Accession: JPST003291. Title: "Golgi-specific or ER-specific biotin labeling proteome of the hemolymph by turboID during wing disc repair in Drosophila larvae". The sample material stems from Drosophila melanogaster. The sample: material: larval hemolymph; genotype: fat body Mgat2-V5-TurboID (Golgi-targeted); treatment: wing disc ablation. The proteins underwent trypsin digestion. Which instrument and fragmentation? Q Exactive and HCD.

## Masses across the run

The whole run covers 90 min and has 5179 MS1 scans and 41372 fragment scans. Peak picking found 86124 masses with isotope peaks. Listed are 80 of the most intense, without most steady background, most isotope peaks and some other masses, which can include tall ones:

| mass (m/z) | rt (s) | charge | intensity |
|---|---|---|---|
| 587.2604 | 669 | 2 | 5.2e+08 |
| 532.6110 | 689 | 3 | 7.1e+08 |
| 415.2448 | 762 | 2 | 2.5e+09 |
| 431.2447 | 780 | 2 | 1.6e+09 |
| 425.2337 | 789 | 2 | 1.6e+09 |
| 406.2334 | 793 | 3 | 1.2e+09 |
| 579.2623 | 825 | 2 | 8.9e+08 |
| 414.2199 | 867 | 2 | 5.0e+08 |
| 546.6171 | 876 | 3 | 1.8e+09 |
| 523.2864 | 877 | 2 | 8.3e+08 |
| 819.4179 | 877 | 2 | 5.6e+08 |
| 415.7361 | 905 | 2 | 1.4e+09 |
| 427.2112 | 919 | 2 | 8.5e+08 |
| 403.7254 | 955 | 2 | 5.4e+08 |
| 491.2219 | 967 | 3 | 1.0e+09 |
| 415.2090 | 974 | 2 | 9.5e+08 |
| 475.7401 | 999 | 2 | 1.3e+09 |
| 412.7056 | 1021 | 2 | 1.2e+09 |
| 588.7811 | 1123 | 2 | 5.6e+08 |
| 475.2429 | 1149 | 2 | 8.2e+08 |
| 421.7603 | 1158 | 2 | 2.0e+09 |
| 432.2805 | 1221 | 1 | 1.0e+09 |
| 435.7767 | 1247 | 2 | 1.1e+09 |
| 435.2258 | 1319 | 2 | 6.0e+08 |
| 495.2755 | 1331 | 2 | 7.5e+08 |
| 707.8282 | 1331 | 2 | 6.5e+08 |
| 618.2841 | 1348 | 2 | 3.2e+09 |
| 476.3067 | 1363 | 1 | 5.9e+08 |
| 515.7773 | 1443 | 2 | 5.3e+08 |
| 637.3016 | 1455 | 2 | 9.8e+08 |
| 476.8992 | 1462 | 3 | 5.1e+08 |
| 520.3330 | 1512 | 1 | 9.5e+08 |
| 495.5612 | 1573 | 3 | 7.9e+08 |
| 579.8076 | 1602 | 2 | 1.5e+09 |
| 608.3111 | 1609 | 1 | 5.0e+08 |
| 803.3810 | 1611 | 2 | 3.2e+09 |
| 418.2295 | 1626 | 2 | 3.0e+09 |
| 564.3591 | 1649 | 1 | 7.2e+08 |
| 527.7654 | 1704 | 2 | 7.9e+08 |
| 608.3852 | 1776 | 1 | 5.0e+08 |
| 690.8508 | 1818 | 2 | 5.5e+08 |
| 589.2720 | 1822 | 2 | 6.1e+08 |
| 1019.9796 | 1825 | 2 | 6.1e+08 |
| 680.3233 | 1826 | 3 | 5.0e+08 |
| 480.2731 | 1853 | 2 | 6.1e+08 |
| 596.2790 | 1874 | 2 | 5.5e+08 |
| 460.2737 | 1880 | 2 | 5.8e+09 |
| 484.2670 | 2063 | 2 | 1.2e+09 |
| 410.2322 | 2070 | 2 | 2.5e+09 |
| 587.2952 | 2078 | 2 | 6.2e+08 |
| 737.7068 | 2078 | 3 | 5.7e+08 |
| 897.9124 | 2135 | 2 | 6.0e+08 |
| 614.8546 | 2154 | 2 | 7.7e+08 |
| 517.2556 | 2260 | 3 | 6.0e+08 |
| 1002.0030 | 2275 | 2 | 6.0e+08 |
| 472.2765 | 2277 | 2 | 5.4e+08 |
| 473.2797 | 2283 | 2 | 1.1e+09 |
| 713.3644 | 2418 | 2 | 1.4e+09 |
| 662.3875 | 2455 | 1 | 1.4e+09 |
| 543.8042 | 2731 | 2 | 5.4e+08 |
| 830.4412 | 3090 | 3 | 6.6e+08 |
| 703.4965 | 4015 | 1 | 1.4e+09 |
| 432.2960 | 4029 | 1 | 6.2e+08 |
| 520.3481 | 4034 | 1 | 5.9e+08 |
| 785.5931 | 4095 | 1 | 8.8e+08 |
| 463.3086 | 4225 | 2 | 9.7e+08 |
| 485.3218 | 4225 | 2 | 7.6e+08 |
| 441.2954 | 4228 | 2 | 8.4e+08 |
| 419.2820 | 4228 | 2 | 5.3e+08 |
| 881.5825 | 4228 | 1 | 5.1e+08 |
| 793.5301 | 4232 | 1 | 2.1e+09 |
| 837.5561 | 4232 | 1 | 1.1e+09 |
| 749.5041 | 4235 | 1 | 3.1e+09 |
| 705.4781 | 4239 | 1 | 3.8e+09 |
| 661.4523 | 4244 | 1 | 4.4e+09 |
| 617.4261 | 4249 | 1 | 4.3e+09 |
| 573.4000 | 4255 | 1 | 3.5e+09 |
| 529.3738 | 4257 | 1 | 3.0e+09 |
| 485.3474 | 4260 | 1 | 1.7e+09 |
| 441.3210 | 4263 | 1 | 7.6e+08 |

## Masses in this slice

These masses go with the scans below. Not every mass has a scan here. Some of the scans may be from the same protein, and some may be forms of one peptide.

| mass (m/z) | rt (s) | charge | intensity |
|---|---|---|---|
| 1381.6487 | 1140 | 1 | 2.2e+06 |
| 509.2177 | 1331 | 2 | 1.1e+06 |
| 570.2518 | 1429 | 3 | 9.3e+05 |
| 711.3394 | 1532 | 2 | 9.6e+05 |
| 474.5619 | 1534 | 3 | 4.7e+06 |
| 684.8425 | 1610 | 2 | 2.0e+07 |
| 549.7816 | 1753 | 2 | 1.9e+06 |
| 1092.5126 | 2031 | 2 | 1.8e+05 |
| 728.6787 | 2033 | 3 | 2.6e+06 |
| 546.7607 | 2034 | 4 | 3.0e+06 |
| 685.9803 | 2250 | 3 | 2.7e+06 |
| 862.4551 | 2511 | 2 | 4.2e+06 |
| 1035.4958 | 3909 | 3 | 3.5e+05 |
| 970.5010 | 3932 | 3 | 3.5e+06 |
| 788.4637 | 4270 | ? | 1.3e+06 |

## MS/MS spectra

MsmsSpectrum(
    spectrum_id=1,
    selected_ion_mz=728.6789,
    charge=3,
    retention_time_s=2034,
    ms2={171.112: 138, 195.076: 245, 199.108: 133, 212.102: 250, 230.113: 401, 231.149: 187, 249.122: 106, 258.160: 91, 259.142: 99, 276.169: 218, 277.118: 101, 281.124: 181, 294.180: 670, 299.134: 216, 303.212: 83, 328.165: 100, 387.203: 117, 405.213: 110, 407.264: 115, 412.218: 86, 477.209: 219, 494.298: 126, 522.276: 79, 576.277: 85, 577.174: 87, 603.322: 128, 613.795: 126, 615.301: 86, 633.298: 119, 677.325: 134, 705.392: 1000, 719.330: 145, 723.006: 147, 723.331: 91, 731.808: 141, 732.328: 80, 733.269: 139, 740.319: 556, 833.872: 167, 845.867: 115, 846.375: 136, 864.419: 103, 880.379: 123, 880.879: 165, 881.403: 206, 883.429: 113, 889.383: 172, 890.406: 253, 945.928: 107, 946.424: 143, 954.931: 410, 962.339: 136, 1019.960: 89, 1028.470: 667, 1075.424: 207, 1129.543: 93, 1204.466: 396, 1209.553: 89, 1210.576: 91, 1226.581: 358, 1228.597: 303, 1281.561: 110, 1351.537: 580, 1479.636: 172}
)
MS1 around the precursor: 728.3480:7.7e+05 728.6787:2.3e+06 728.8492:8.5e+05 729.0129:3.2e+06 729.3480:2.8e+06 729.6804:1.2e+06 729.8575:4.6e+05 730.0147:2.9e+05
Likeliest peptide: KFELNDRPC[+45.9877]SQDPNSLFK [90%]
Fragment assignments: 294.180 [y2]; 407.264 [y3]; 494.298 [y4]; 705.392 [y6]; 1281.561 [y11]; 719.330 [y12(2+)]; 833.872 [y14(2+)]; 890.406 [y15(2+)]; 954.931 [y16(2+)]; 1028.470 [y17(2+)]; 276.169 [b2]; 405.213 [b3]; 1479.636 [b12]; 740.319 [b12(2+)]; 845.867 [b14(2+)]; 889.383 [b15(2+)]; 945.928 [b16(2+)]; 881.403 [y15-18(2+)]; 946.424 [y16-17(2+)]; 1019.960 [y17-17(2+)]; 258.160 [b2-18]; 259.142 [b2-17]; 387.203 [b3-18]; 731.808 [b12-17(2+)]; 880.379 [b15-18(2+)]; 880.879 [b15-17(2+)]; 723.006 [precursor-17(3+)]; 212.102 [PN internal]; 249.122 [FE-28 internal]; 277.118 [FE internal]; 281.124 [PNS-18 internal]; 299.134 [PNS internal]; 412.218 [PNSL internal]; 577.174 [PC[+45.9877]SQD internal]; 846.375 [b14(2+) isotope]

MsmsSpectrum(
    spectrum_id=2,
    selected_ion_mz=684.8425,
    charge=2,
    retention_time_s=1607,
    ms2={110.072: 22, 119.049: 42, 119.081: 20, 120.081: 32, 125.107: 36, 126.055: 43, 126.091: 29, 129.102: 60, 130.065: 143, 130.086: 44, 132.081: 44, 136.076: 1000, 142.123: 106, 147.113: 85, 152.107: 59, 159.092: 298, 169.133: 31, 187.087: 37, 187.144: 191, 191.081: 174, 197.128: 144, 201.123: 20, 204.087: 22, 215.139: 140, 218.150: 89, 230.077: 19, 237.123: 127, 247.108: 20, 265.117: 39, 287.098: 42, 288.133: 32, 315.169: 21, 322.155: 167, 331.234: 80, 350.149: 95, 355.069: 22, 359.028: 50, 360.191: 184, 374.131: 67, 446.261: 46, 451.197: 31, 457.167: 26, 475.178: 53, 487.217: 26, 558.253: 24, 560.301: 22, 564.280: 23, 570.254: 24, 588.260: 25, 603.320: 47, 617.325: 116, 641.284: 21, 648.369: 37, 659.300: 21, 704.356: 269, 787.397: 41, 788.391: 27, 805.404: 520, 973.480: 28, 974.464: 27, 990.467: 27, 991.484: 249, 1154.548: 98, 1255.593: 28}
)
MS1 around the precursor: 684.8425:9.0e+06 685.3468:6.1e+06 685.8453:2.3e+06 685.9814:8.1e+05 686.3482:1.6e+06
Likeliest peptide: LTYWTSGNDLAK [99%]
Fragment assignments: 147.113 [y1]; 218.150 [y2]; 331.234 [y3]; 446.261 [y4]; 560.301 [y5]; 617.325 [y6]; 704.356 [y7]; 805.404 [y8]; 991.484 [y9]; 1154.548 [y10]; 1255.593 [y11]; 215.139 [b2]; 564.280 [b4]; 129.102 [y1-18]; 130.086 [y1-17]; 201.123 [y2-17]; 787.397 [y8-18]; 973.480 [y9-18]; 974.464 [y9-17]; 197.128 [b2-18]; 360.191 [b3-18]; 187.144 [a2]; 230.077 [ND internal]; 237.123 [TY-28 internal]; 247.108 [TY-18 internal]; 265.117 [TY internal]; 287.098 [GND internal]; 288.133 [WT internal]; 322.155 [YW-28 internal]; 350.149 [YW internal]; 374.131 [SGND internal]; 451.197 [TYW internal]; 136.076 [imm(Y)]; 159.092 [imm(W)]

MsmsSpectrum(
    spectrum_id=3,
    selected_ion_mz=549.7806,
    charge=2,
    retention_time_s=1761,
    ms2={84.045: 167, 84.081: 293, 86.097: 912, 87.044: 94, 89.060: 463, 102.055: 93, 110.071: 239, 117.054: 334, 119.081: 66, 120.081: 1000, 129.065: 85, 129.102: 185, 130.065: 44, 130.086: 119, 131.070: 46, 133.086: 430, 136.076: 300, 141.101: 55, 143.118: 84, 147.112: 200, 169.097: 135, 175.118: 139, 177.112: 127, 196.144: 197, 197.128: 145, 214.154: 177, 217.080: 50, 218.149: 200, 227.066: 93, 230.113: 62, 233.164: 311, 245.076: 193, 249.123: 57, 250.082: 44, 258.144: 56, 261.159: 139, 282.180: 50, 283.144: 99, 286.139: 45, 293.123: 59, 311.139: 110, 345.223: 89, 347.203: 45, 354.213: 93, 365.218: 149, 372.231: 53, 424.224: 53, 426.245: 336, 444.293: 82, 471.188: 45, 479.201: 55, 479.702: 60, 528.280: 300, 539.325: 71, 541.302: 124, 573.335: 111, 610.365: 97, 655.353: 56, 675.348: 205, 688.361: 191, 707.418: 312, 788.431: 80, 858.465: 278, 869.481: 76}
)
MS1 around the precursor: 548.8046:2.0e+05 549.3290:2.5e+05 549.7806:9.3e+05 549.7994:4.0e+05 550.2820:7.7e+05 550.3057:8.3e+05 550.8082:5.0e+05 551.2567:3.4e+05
Likeliest peptide: EDFPALPGPR [99%]
Fragment assignments: 175.118 [y1]; 426.245 [y4]; 539.325 [y5]; 610.365 [y6]; 707.418 [y7]; 354.213 [y7(2+)]; 245.076 [b2]; 227.066 [b2-18]; 471.188 [b4-18]; 102.055 [a1]; 217.080 [a2]; 282.180 [PAL internal]; 365.218 [LPGP internal]; 84.045 [imm(E-18)]; 86.097 [imm(L/I)]; 120.081 [imm(F)]
Another precursor seems to contribute: QIGLDEVGLR, 2+, precursor 550.31. Ions: 345.223 [y3]; 444.293 [y4]; 573.335 [y5]; 688.361 [y6]; 858.465 [y8]

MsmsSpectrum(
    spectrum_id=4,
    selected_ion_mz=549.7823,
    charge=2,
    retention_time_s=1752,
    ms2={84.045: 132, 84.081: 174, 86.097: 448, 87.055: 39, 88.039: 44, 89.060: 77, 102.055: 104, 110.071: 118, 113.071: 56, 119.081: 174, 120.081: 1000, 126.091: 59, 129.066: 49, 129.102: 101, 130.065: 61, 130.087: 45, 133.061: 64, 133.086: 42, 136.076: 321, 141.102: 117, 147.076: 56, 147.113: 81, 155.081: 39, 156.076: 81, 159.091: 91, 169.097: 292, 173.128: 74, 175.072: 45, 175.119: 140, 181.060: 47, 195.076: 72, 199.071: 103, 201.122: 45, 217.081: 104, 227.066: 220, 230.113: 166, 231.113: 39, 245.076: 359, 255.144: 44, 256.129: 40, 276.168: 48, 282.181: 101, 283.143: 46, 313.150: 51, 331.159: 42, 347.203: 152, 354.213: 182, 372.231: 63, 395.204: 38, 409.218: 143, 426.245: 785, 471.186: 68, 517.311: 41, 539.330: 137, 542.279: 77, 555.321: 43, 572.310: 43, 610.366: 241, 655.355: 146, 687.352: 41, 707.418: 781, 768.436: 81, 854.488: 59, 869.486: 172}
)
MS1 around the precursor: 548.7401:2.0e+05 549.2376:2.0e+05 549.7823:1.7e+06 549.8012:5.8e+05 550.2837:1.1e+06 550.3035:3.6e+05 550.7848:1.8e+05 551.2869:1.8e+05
Same precursor as scan 3 and at about the same time. The peaks in common include that scan's b2, y1, y4, y5, y6, y7 and y7(2+).
Likeliest peptide: EDFPALPGPR [99%]
Fragment assignments: 175.119 [y1]; 426.245 [y4]; 539.330 [y5]; 610.366 [y6]; 707.418 [y7]; 354.213 [y7(2+)]; 854.488 [y8]; 245.076 [b2]; 255.144 [y2-17]; 409.218 [y4-17]; 227.066 [b2-18]; 471.186 [b4-18]; 102.055 [a1]; 217.081 [a2]; 141.102 [PA-28 internal]; 155.081 [PG internal]; 169.097 [PA internal]; 282.181 [PAL internal]; 84.045 [imm(E-18)]; 86.097 [imm(L/I)]; 88.039 [imm(D)]; 120.081 [imm(F)]

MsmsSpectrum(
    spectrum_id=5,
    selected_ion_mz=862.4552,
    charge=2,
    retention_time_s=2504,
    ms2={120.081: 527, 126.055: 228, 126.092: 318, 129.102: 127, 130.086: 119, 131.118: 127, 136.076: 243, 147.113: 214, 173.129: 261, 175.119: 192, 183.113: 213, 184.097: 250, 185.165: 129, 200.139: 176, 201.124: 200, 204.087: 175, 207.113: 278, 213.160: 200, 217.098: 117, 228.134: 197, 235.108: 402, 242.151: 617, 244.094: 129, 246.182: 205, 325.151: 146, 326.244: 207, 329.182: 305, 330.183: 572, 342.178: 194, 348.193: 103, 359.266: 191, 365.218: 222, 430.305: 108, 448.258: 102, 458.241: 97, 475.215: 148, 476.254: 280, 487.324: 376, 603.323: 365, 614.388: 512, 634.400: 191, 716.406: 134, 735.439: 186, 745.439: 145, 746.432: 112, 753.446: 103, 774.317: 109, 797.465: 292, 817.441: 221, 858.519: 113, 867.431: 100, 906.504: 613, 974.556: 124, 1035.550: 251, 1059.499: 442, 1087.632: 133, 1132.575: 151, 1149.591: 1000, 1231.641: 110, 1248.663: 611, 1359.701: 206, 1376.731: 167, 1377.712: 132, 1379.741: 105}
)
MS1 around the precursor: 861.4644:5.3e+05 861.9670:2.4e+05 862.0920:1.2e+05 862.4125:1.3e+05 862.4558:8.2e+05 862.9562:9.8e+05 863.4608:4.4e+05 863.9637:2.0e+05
Likeliest peptide: FSIQVNEGNTFGALVK [99%]
Fragment assignments: 147.113 [y1]; 246.182 [y2]; 359.266 [y3]; 430.305 [y4]; 487.324 [y5]; 634.400 [y6]; 735.439 [y7]; 906.504 [y9]; 1035.550 [y10]; 1149.591 [y11]; 1248.663 [y12]; 1376.731 [y13]; 235.108 [b2]; 348.193 [b3]; 476.254 [b4]; 129.102 [y1-18]; 130.086 [y1-17]; 1132.575 [y11-17]; 1231.641 [y12-17]; 1359.701 [y13-17]; 217.098 [b2-18]; 330.183 [b3-18]; 458.241 [b4-18]; 207.113 [a2]; 448.258 [a4]; 173.129 [SI-28 internal]; 183.113 [SI-18 internal]; 185.165 [LV-28 internal]; 200.139 [QV-28 internal]; 201.124 [SI internal]; 213.160 [LV internal]; 228.134 [QV internal]; 242.151 [IQ internal]; 244.094 [NE internal]; 329.182 [SIQ internal]; 342.178 [QVN internal]; 120.081 [imm(F)]

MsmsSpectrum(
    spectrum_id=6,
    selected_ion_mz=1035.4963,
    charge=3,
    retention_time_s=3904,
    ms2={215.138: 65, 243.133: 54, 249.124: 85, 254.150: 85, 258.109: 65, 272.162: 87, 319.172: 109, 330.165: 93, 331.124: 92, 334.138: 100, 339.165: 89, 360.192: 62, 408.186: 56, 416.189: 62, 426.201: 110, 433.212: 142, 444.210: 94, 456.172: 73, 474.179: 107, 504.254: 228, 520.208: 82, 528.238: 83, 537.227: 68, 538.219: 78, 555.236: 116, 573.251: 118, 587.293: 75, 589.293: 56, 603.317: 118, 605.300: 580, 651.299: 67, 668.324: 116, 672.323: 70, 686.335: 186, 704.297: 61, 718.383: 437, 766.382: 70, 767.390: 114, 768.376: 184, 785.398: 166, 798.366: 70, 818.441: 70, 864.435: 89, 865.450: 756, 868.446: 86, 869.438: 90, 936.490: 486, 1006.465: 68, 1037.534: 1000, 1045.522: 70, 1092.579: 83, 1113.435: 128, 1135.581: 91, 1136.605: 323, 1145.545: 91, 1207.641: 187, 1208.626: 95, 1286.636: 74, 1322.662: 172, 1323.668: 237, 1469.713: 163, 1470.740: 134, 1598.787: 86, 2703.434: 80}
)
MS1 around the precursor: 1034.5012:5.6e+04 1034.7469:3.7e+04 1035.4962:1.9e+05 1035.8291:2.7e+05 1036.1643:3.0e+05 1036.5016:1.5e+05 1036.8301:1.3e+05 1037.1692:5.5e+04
Likeliest peptide: ELNSELVTFETDQEFDAVTAFLTANGSR [99%]
Fragment assignments: 319.172 [y3]; 433.212 [y4]; 504.254 [y5]; 605.300 [y6]; 718.383 [y7]; 865.450 [y8]; 936.490 [y9]; 1037.534 [y10]; 1136.605 [y11]; 1207.641 [y12]; 1322.662 [y13]; 1598.787 [y15]; 243.133 [b2]; 444.210 [b4]; 573.251 [b5]; 686.335 [b6]; 785.398 [b7]; 416.189 [y4-17]; 587.293 [y6-18]; 339.165 [b3-18]; 426.201 [b4-18]; 555.236 [b5-18]; 668.324 [b6-18]; 767.390 [b7-18]; 768.376 [b7-17]; 868.446 [b8-18]; 1145.545 [b10-17]; 215.138 [a2]; 249.124 [TF internal]; 254.150 [AVT-18 internal]; 258.109 [QE internal]; 272.162 [AVT internal]; 330.165 [SEL internal]; 331.124 [NSE internal]; 334.138 [FDA internal]; 474.179 [ETDQ internal]; 1323.668 [y13 isotope]

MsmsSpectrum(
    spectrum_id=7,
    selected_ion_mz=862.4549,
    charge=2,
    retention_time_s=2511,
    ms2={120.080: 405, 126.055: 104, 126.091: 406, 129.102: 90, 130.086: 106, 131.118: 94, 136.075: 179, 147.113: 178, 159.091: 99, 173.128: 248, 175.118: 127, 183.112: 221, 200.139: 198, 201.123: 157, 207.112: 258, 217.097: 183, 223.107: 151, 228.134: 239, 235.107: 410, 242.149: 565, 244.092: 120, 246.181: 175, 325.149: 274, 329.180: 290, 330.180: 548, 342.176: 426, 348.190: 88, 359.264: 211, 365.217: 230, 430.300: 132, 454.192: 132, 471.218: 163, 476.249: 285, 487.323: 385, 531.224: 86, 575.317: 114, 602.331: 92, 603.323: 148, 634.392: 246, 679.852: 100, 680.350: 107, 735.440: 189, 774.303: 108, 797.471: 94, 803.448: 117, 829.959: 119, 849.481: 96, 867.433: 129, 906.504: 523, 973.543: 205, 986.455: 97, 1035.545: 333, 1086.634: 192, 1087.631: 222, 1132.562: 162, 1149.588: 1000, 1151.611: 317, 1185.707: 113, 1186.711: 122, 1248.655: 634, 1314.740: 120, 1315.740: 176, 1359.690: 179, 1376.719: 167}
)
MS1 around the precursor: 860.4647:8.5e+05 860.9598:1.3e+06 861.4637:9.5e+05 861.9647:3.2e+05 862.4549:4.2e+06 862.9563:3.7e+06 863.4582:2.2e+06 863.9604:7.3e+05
The same precursor as scan 5 and at about the same time. Recurring here: that scan's y5, y6, y7, y9, y10, y11, y12 and y13.
Likeliest peptide: FSIQVNEGNTFGALVK [99%]
Fragment assignments: 147.113 [y1]; 246.181 [y2]; 359.264 [y3]; 430.300 [y4]; 487.323 [y5]; 634.392 [y6]; 735.440 [y7]; 849.481 [y8]; 906.504 [y9]; 1035.545 [y10]; 1149.588 [y11]; 1248.655 [y12]; 1376.719 [y13]; 235.107 [b2]; 348.190 [b3]; 476.249 [b4]; 575.317 [b5]; 129.102 [y1-18]; 130.086 [y1-17]; 1132.562 [y11-17]; 1359.690 [y13-17]; 679.852 [y13-18(2+)]; 680.350 [y13-17(2+)]; 217.097 [b2-18]; 330.180 [b3-18]; 207.112 [a2]; 173.128 [SI-28 internal]; 183.112 [SI-18 internal]; 200.139 [QV-28 internal]; 201.123 [SI internal]; 228.134 [QV internal]; 242.149 [IQ internal]; 244.092 [NE internal]; 329.180 [SIQ internal]; 342.176 [QVN internal]; 471.218 [QVNE internal]; 120.080 [imm(F)]

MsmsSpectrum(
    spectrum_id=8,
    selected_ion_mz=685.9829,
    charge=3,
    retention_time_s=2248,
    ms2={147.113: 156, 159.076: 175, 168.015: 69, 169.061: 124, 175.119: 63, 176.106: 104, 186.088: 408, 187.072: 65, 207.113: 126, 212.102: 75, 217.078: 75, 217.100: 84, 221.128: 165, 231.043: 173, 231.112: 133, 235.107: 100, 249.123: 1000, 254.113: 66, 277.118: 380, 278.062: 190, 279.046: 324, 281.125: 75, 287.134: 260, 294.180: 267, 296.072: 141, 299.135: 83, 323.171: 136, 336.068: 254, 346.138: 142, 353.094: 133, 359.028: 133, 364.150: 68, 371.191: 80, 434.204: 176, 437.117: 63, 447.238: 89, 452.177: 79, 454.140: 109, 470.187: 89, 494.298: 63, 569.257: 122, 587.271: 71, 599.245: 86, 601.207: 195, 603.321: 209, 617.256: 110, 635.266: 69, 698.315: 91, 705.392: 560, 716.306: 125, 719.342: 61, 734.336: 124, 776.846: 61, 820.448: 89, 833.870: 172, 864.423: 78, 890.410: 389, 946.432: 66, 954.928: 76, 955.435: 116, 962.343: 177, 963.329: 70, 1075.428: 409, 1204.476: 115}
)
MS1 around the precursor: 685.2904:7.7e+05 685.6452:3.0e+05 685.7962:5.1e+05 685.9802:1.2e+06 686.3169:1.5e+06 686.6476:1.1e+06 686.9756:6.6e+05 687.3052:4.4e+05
Against scan 1, this peptide measures about 128.09 Da lighter. Recurring here: that scan's y2, y4, y6, y14(2+), y15(2+) and y16(2+). Shifted by that mass: that scan's b3 to 277.118 (b2 here).
Likeliest peptide: FELNDRPC[+45.9877]SQDPNSLFK [90%]
Fragment assignments: 147.113 [y1]; 294.180 [y2]; 494.298 [y4]; 705.392 [y6]; 776.846 [y13(2+)]; 833.870 [y14(2+)]; 890.410 [y15(2+)]; 954.928 [y16(2+)]; 277.118 [b2]; 249.123 [a2]; 281.125 [PNS-18 internal]; 299.135 [PNS internal]; 955.435 [y16(2+) isotope]

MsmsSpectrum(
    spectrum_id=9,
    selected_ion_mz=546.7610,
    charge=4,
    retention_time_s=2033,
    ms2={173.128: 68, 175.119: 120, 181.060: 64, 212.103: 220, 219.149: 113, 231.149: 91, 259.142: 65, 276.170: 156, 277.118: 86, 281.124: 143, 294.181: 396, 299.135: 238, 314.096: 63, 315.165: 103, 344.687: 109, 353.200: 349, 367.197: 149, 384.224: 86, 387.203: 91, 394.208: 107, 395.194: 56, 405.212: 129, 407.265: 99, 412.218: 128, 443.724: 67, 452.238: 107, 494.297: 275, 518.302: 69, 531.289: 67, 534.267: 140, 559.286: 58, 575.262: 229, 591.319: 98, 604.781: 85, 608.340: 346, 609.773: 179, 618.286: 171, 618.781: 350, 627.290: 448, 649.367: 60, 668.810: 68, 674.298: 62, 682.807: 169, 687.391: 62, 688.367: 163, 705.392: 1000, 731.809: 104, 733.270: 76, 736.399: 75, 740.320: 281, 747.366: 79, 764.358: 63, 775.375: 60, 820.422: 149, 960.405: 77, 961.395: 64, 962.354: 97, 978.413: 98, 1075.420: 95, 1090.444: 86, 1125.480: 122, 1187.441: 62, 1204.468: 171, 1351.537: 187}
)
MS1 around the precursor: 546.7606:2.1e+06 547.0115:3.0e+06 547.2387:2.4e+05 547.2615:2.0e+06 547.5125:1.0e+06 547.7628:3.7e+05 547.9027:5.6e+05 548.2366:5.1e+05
The same neutral mass as scan 1, at another charge and at about the same time. Recurring here: scan 1's b2, b3, b12(2+), y2, y3, y4 and y6.
Likeliest peptide: KFELNDRPC[+45.9877]SQDPNSLFK [90%]
Fragment assignments: 294.181 [y2]; 407.265 [y3]; 494.297 [y4]; 608.340 [y5]; 705.392 [y6]; 353.200 [y6(2+)]; 820.422 [y7]; 276.170 [b2]; 405.212 [b3]; 518.302 [b4]; 747.366 [b6]; 452.238 [b7(2+)]; 575.262 [b9(2+)]; 618.781 [b10(2+)]; 682.807 [b11(2+)]; 740.320 [b12(2+)]; 591.319 [y5-17]; 688.367 [y6-17]; 344.687 [y6-17(2+)]; 259.142 [b2-17]; 387.203 [b3-18]; 443.724 [b7-17(2+)]; 609.773 [b10-18(2+)]; 674.298 [b11-17(2+)]; 731.809 [b12-17(2+)]; 212.103 [PN internal]; 277.118 [FE internal]; 281.124 [PNS-18 internal]; 299.135 [PNS internal]; 315.165 [NSL internal]; 412.218 [PNSL internal]; 559.286 [PNSLF internal]

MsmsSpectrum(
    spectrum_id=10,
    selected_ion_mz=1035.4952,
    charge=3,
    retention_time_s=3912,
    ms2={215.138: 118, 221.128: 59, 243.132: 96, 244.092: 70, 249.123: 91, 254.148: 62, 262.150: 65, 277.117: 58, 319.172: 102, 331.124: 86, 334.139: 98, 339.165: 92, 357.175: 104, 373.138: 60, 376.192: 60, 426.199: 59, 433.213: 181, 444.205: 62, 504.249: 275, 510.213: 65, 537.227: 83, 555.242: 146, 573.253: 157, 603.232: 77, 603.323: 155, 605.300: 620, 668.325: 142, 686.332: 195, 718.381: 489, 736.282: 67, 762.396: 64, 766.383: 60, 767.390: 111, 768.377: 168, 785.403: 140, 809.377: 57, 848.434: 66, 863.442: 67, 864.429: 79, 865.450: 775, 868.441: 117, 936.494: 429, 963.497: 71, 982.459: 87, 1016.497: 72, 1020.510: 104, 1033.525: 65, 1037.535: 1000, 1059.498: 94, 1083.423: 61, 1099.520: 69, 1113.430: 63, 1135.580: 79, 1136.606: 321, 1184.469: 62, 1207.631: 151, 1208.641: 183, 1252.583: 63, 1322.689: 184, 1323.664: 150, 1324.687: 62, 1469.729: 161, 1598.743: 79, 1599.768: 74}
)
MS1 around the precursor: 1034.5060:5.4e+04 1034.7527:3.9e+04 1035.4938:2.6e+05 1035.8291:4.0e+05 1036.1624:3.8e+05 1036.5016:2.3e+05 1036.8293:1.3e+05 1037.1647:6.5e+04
The same precursor as scan 6 and at about the same time. Recurring here: that scan's y6, y7, y8, y9, y10, y11, y12 and y13.
Likeliest peptide: ELNSELVTFETDQEFDAVTAFLTANGSR [99%]
Fragment assignments: 262.150 [y2]; 319.172 [y3]; 433.213 [y4]; 504.249 [y5]; 605.300 [y6]; 718.381 [y7]; 865.450 [y8]; 936.494 [y9]; 1037.535 [y10]; 1136.606 [y11]; 1207.631 [y12]; 1322.689 [y13]; 1469.729 [y14]; 243.132 [b2]; 357.175 [b3]; 444.205 [b4]; 573.253 [b5]; 686.332 [b6]; 785.403 [b7]; 1033.525 [b9]; 848.434 [y8-17]; 1020.510 [y10-17]; 339.165 [b3-18]; 426.199 [b4-18]; 555.242 [b5-18]; 668.325 [b6-18]; 767.390 [b7-18]; 768.377 [b7-17]; 868.441 [b8-18]; 1016.497 [b9-17]; 215.138 [a2]; 221.128 [TF-28 internal]; 244.092 [DQ internal]; 249.123 [TF internal]; 277.117 [FE internal]; 331.124 [NSE internal]; 334.139 [FDA internal]; 1208.641 [y12 isotope]

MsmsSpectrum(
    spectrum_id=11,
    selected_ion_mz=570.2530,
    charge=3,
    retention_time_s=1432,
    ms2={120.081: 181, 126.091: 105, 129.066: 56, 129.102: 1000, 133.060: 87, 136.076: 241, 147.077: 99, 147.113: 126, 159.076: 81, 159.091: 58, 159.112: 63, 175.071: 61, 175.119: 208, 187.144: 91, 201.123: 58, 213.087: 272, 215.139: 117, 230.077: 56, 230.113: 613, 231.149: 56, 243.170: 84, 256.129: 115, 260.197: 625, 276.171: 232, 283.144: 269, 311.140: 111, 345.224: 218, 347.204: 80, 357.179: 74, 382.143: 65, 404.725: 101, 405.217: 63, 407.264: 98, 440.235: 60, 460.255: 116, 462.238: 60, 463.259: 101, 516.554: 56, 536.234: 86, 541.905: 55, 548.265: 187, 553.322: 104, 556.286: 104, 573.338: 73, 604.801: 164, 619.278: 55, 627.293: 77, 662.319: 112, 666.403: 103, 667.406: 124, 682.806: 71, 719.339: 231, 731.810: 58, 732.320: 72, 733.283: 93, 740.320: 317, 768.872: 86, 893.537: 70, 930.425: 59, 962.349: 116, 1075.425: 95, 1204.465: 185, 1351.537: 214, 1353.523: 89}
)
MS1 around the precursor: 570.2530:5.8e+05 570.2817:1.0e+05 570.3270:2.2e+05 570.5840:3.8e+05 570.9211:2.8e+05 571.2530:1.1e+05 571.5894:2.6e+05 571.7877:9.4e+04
Relative to scan 1, the neutral mass is about 475.28 Da lighter. Shared peaks include that scan's b2, b3 and b12(2+). Shifted by that mass: that scan's y6 to 230.113 (y2 here).
Likeliest peptide: KFELNDRPC[+45.9877]SQDPN [80%]
Fragment assignments: 133.060 [y1]; 230.113 [y2]; 276.171 [b2]; 405.217 [b3]; 682.806 [b11(2+)]; 740.320 [b12(2+)]; 213.087 [y2-17]; 731.810 [b12-17(2+)]; 357.179 [ELN internal]; 120.081 [imm(F)]

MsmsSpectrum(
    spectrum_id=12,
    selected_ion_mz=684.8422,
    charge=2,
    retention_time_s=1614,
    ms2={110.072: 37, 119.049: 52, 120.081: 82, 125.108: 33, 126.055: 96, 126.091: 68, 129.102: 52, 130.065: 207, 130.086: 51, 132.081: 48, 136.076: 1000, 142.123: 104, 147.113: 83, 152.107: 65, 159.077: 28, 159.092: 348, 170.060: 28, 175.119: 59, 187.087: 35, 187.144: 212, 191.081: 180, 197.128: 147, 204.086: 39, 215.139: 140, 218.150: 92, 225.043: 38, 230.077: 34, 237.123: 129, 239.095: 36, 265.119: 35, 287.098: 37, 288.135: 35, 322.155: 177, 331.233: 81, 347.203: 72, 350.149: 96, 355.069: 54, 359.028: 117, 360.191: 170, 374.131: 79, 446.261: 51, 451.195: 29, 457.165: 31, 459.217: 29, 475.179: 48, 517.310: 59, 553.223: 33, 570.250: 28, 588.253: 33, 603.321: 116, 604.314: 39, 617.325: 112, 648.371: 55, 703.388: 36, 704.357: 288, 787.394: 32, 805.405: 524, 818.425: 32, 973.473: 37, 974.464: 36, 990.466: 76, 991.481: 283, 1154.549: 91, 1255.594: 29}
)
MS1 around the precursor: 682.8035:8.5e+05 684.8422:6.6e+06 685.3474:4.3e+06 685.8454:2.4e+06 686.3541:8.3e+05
Same precursor as scan 2 and at about the same time. Recurring here: that scan's y3, y4, y6, y7, y8, y9, y10 and y11.
Likeliest peptide: LTYWTSGNDLAK [99%]
Fragment assignments: 147.113 [y1]; 218.150 [y2]; 331.233 [y3]; 446.261 [y4]; 617.325 [y6]; 704.357 [y7]; 805.405 [y8]; 991.481 [y9]; 1154.549 [y10]; 1255.594 [y11]; 215.139 [b2]; 129.102 [y1-18]; 130.086 [y1-17]; 787.394 [y8-18]; 973.473 [y9-18]; 974.464 [y9-17]; 197.128 [b2-18]; 360.191 [b3-18]; 187.144 [a2]; 230.077 [ND internal]; 237.123 [TY-28 internal]; 265.119 [TY internal]; 287.098 [GND internal]; 288.135 [WT internal]; 322.155 [YW-28 internal]; 350.149 [YW internal]; 374.131 [SGND internal]; 451.195 [TYW internal]; 136.076 [imm(Y)]; 159.092 [imm(W)]

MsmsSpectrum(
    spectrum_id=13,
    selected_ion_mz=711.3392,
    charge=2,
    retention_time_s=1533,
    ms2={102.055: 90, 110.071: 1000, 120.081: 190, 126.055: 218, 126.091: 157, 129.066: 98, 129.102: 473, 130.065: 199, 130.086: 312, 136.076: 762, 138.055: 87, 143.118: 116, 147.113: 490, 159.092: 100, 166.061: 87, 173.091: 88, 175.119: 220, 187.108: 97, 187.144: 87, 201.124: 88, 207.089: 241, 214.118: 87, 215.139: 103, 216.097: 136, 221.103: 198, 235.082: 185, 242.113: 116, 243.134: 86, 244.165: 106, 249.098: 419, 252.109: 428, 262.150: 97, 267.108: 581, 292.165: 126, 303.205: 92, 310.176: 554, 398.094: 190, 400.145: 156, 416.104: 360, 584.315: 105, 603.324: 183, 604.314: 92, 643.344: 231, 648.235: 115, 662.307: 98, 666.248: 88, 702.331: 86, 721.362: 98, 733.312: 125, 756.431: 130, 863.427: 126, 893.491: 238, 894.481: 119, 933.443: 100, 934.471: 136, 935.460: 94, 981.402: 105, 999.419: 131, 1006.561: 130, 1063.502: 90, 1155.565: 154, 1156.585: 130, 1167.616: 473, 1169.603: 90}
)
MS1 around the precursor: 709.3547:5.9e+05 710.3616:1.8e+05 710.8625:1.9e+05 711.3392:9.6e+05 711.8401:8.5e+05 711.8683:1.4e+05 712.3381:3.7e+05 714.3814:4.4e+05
Likeliest peptide: EHC[+45.9877]IHLGYIYK [90%]
Fragment assignments: 147.113 [y1]; 310.176 [y2]; 643.344 [y5]; 756.431 [y6]; 893.491 [y7]; 1006.561 [y8]; 1155.565 [y9]; 267.108 [b2]; 416.104 [b3]; 666.248 [b5]; 999.419 [b8]; 129.102 [y1-18]; 130.086 [y1-17]; 292.165 [y2-18]; 249.098 [b2-18]; 398.094 [b3-18]; 648.235 [b5-18]; 981.402 [b8-18]; 102.055 [a1]; 702.331 [precursor-18(2+)]; 400.145 [HC[+45.9877]I internal]; 110.071 [imm(H)]; 136.076 [imm(Y)]

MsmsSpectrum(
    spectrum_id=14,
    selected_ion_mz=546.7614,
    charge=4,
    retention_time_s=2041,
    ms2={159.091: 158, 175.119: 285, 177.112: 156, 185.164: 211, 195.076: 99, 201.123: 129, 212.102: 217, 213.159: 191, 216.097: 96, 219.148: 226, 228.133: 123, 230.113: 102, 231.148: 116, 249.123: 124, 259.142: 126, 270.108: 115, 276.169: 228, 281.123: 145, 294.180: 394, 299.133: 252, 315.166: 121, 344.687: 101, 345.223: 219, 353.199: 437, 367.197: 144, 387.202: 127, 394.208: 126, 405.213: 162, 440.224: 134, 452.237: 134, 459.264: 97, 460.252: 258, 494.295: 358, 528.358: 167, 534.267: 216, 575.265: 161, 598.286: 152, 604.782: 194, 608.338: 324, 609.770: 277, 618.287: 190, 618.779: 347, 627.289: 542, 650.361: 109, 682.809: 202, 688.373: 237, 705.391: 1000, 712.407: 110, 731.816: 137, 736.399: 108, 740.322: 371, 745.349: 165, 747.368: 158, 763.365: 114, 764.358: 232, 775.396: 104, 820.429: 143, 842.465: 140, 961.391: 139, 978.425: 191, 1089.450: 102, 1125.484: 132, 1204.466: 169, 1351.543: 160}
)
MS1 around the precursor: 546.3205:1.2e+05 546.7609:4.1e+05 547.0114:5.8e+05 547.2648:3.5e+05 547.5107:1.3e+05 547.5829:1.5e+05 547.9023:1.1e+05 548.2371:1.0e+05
The same precursor as scan 9 and at about the same time. Recurring here: that scan's b11(2+), b12(2+), y2, y4, y5, y6, y6(2+) and y7.
Likeliest peptide: KFELNDRPC[+45.9877]SQDPNSLFK [90%]
Fragment assignments: 294.180 [y2]; 494.295 [y4]; 608.338 [y5]; 705.391 [y6]; 353.199 [y6(2+)]; 820.429 [y7]; 276.169 [b2]; 405.213 [b3]; 747.368 [b6]; 452.237 [b7(2+)]; 575.265 [b9(2+)]; 618.779 [b10(2+)]; 682.809 [b11(2+)]; 740.322 [b12(2+)]; 688.373 [y6-17]; 344.687 [y6-17(2+)]; 259.142 [b2-17]; 387.202 [b3-18]; 609.770 [b10-18(2+)]; 731.816 [b12-17(2+)]; 201.123 [SL internal]; 212.102 [PN internal]; 216.097 [SQ internal]; 228.133 [LN internal]; 281.123 [PNS-18 internal]; 299.133 [PNS internal]; 315.166 [NSL internal]

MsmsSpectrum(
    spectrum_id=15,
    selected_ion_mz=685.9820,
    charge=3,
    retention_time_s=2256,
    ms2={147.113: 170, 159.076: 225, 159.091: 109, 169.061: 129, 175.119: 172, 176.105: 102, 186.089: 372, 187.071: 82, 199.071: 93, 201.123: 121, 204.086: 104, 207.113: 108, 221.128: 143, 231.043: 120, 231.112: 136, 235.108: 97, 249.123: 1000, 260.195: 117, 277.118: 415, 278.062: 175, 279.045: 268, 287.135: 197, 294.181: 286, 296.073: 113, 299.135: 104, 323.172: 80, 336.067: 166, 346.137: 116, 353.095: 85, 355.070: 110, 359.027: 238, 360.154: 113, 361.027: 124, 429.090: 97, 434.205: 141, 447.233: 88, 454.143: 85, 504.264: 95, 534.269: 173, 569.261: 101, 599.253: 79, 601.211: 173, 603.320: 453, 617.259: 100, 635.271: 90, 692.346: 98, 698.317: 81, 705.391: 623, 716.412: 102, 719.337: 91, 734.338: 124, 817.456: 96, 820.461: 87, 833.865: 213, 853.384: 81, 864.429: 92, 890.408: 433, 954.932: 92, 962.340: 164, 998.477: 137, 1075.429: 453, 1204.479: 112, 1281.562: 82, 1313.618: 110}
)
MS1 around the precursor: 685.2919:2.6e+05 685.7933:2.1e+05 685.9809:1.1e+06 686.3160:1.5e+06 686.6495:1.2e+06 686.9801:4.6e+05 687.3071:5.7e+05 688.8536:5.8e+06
Same precursor as scan 8 and at about the same time. Recurring here: scan 8's b2, y1, y2, y6, y14(2+), y15(2+) and y16(2+).
Likeliest peptide: FELNDRPC[+45.9877]SQDPNSLFK [90%]
Fragment assignments: 147.113 [y1]; 294.181 [y2]; 705.391 [y6]; 1281.562 [y11]; 719.337 [y12(2+)]; 833.865 [y14(2+)]; 890.408 [y15(2+)]; 954.932 [y16(2+)]; 277.118 [b2]; 249.123 [a2]; 299.135 [PNS internal]

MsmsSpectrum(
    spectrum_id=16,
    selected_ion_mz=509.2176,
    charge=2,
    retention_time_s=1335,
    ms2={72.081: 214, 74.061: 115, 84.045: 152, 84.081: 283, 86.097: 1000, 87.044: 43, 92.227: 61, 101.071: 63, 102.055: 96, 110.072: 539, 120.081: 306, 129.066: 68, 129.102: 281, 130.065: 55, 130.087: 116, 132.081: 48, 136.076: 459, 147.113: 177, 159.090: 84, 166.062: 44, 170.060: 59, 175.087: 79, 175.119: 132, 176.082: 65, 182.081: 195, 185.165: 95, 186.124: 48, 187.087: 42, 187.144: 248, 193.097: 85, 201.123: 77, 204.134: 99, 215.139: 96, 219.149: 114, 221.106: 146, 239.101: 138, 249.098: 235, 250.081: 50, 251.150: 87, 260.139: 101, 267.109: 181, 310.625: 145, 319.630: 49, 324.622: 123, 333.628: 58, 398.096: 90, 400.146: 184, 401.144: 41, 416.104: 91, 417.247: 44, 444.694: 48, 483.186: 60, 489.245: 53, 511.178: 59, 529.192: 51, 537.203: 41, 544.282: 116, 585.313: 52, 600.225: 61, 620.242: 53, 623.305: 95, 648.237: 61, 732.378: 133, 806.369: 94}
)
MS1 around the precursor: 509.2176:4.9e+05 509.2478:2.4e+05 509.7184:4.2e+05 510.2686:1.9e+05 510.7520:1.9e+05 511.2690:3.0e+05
Relative to scan 13, the neutral mass is about 404.24 Da lighter. Shared peaks include scan 13's b2 and b3. Moved by the same mass: scan 13's y5 to 239.101 (y2 here), y7 to 489.245 (y4 here).
Likeliest peptide: EHC[+45.9877]IHLGY [90%]
Fragment assignments: 182.081 [y1]; 239.101 [y2]; 489.245 [y4]; 444.694 [y7(2+)]; 267.109 [b2]; 416.104 [b3]; 529.192 [b4]; 333.628 [b5(2+)]; 249.098 [b2-18]; 398.096 [b3-18]; 511.178 [b4-18]; 648.237 [b5-18]; 324.622 [b5-18(2+)]; 102.055 [a1]; 251.150 [IH internal]; 400.146 [HC[+45.9877]I internal]; 537.203 [HC[+45.9877]IH internal]; 84.045 [imm(E-18)]; 86.097 [imm(L/I)]; 110.072 [imm(H)]; 136.076 [imm(Y)]

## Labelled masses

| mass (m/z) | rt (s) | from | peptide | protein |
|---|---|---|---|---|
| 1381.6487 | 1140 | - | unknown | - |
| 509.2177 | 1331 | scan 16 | EHC[+45.9877]IHLGY | Lectin-galC1 |
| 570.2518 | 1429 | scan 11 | KFELNDRPC[+45.9877]SQDPN (uncertain) | Lectin-galC1, if the peptide is right |
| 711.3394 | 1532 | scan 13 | EHC[+45.9877]IHLGYIYK | Lectin-galC1 |
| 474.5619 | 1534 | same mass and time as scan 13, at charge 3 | EHC[+45.9877]IHLGYIYK | Lectin-galC1 |
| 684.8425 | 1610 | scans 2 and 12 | LTYWTSGNDLAK | Lectin-galC1 |
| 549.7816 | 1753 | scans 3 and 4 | EDFPALPGPR | Arlr |
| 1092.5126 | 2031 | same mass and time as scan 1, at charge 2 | KFELNDRPC[+45.9877]SQDPNSLFK | Lectin-galC1 |
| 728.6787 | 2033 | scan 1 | KFELNDRPC[+45.9877]SQDPNSLFK | Lectin-galC1 |
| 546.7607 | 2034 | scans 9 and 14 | KFELNDRPC[+45.9877]SQDPNSLFK | Lectin-galC1 |
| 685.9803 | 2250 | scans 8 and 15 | FELNDRPC[+45.9877]SQDPNSLFK | Lectin-galC1 |
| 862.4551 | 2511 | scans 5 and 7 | FSIQVNEGNTFGALVK | Lectin-galC1 |
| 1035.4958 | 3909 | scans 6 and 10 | ELNSELVTFETDQEFDAVTAFLTANGSR | Lectin-galC1 |
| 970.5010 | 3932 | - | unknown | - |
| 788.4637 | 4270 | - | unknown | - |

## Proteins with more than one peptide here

- Scans 1, 2, 5, 6, 7, 8, 9, 10, 12, 13, 14, 15 and 16: 7 peptides of Galactose-specific C-type lectin, isoform A (Lectin-galC1, Q9VIX1). These scans cover residues 24-39, 69-108, 138-148 and 152-169 of its 186 residues. Scan 11 may belong here too.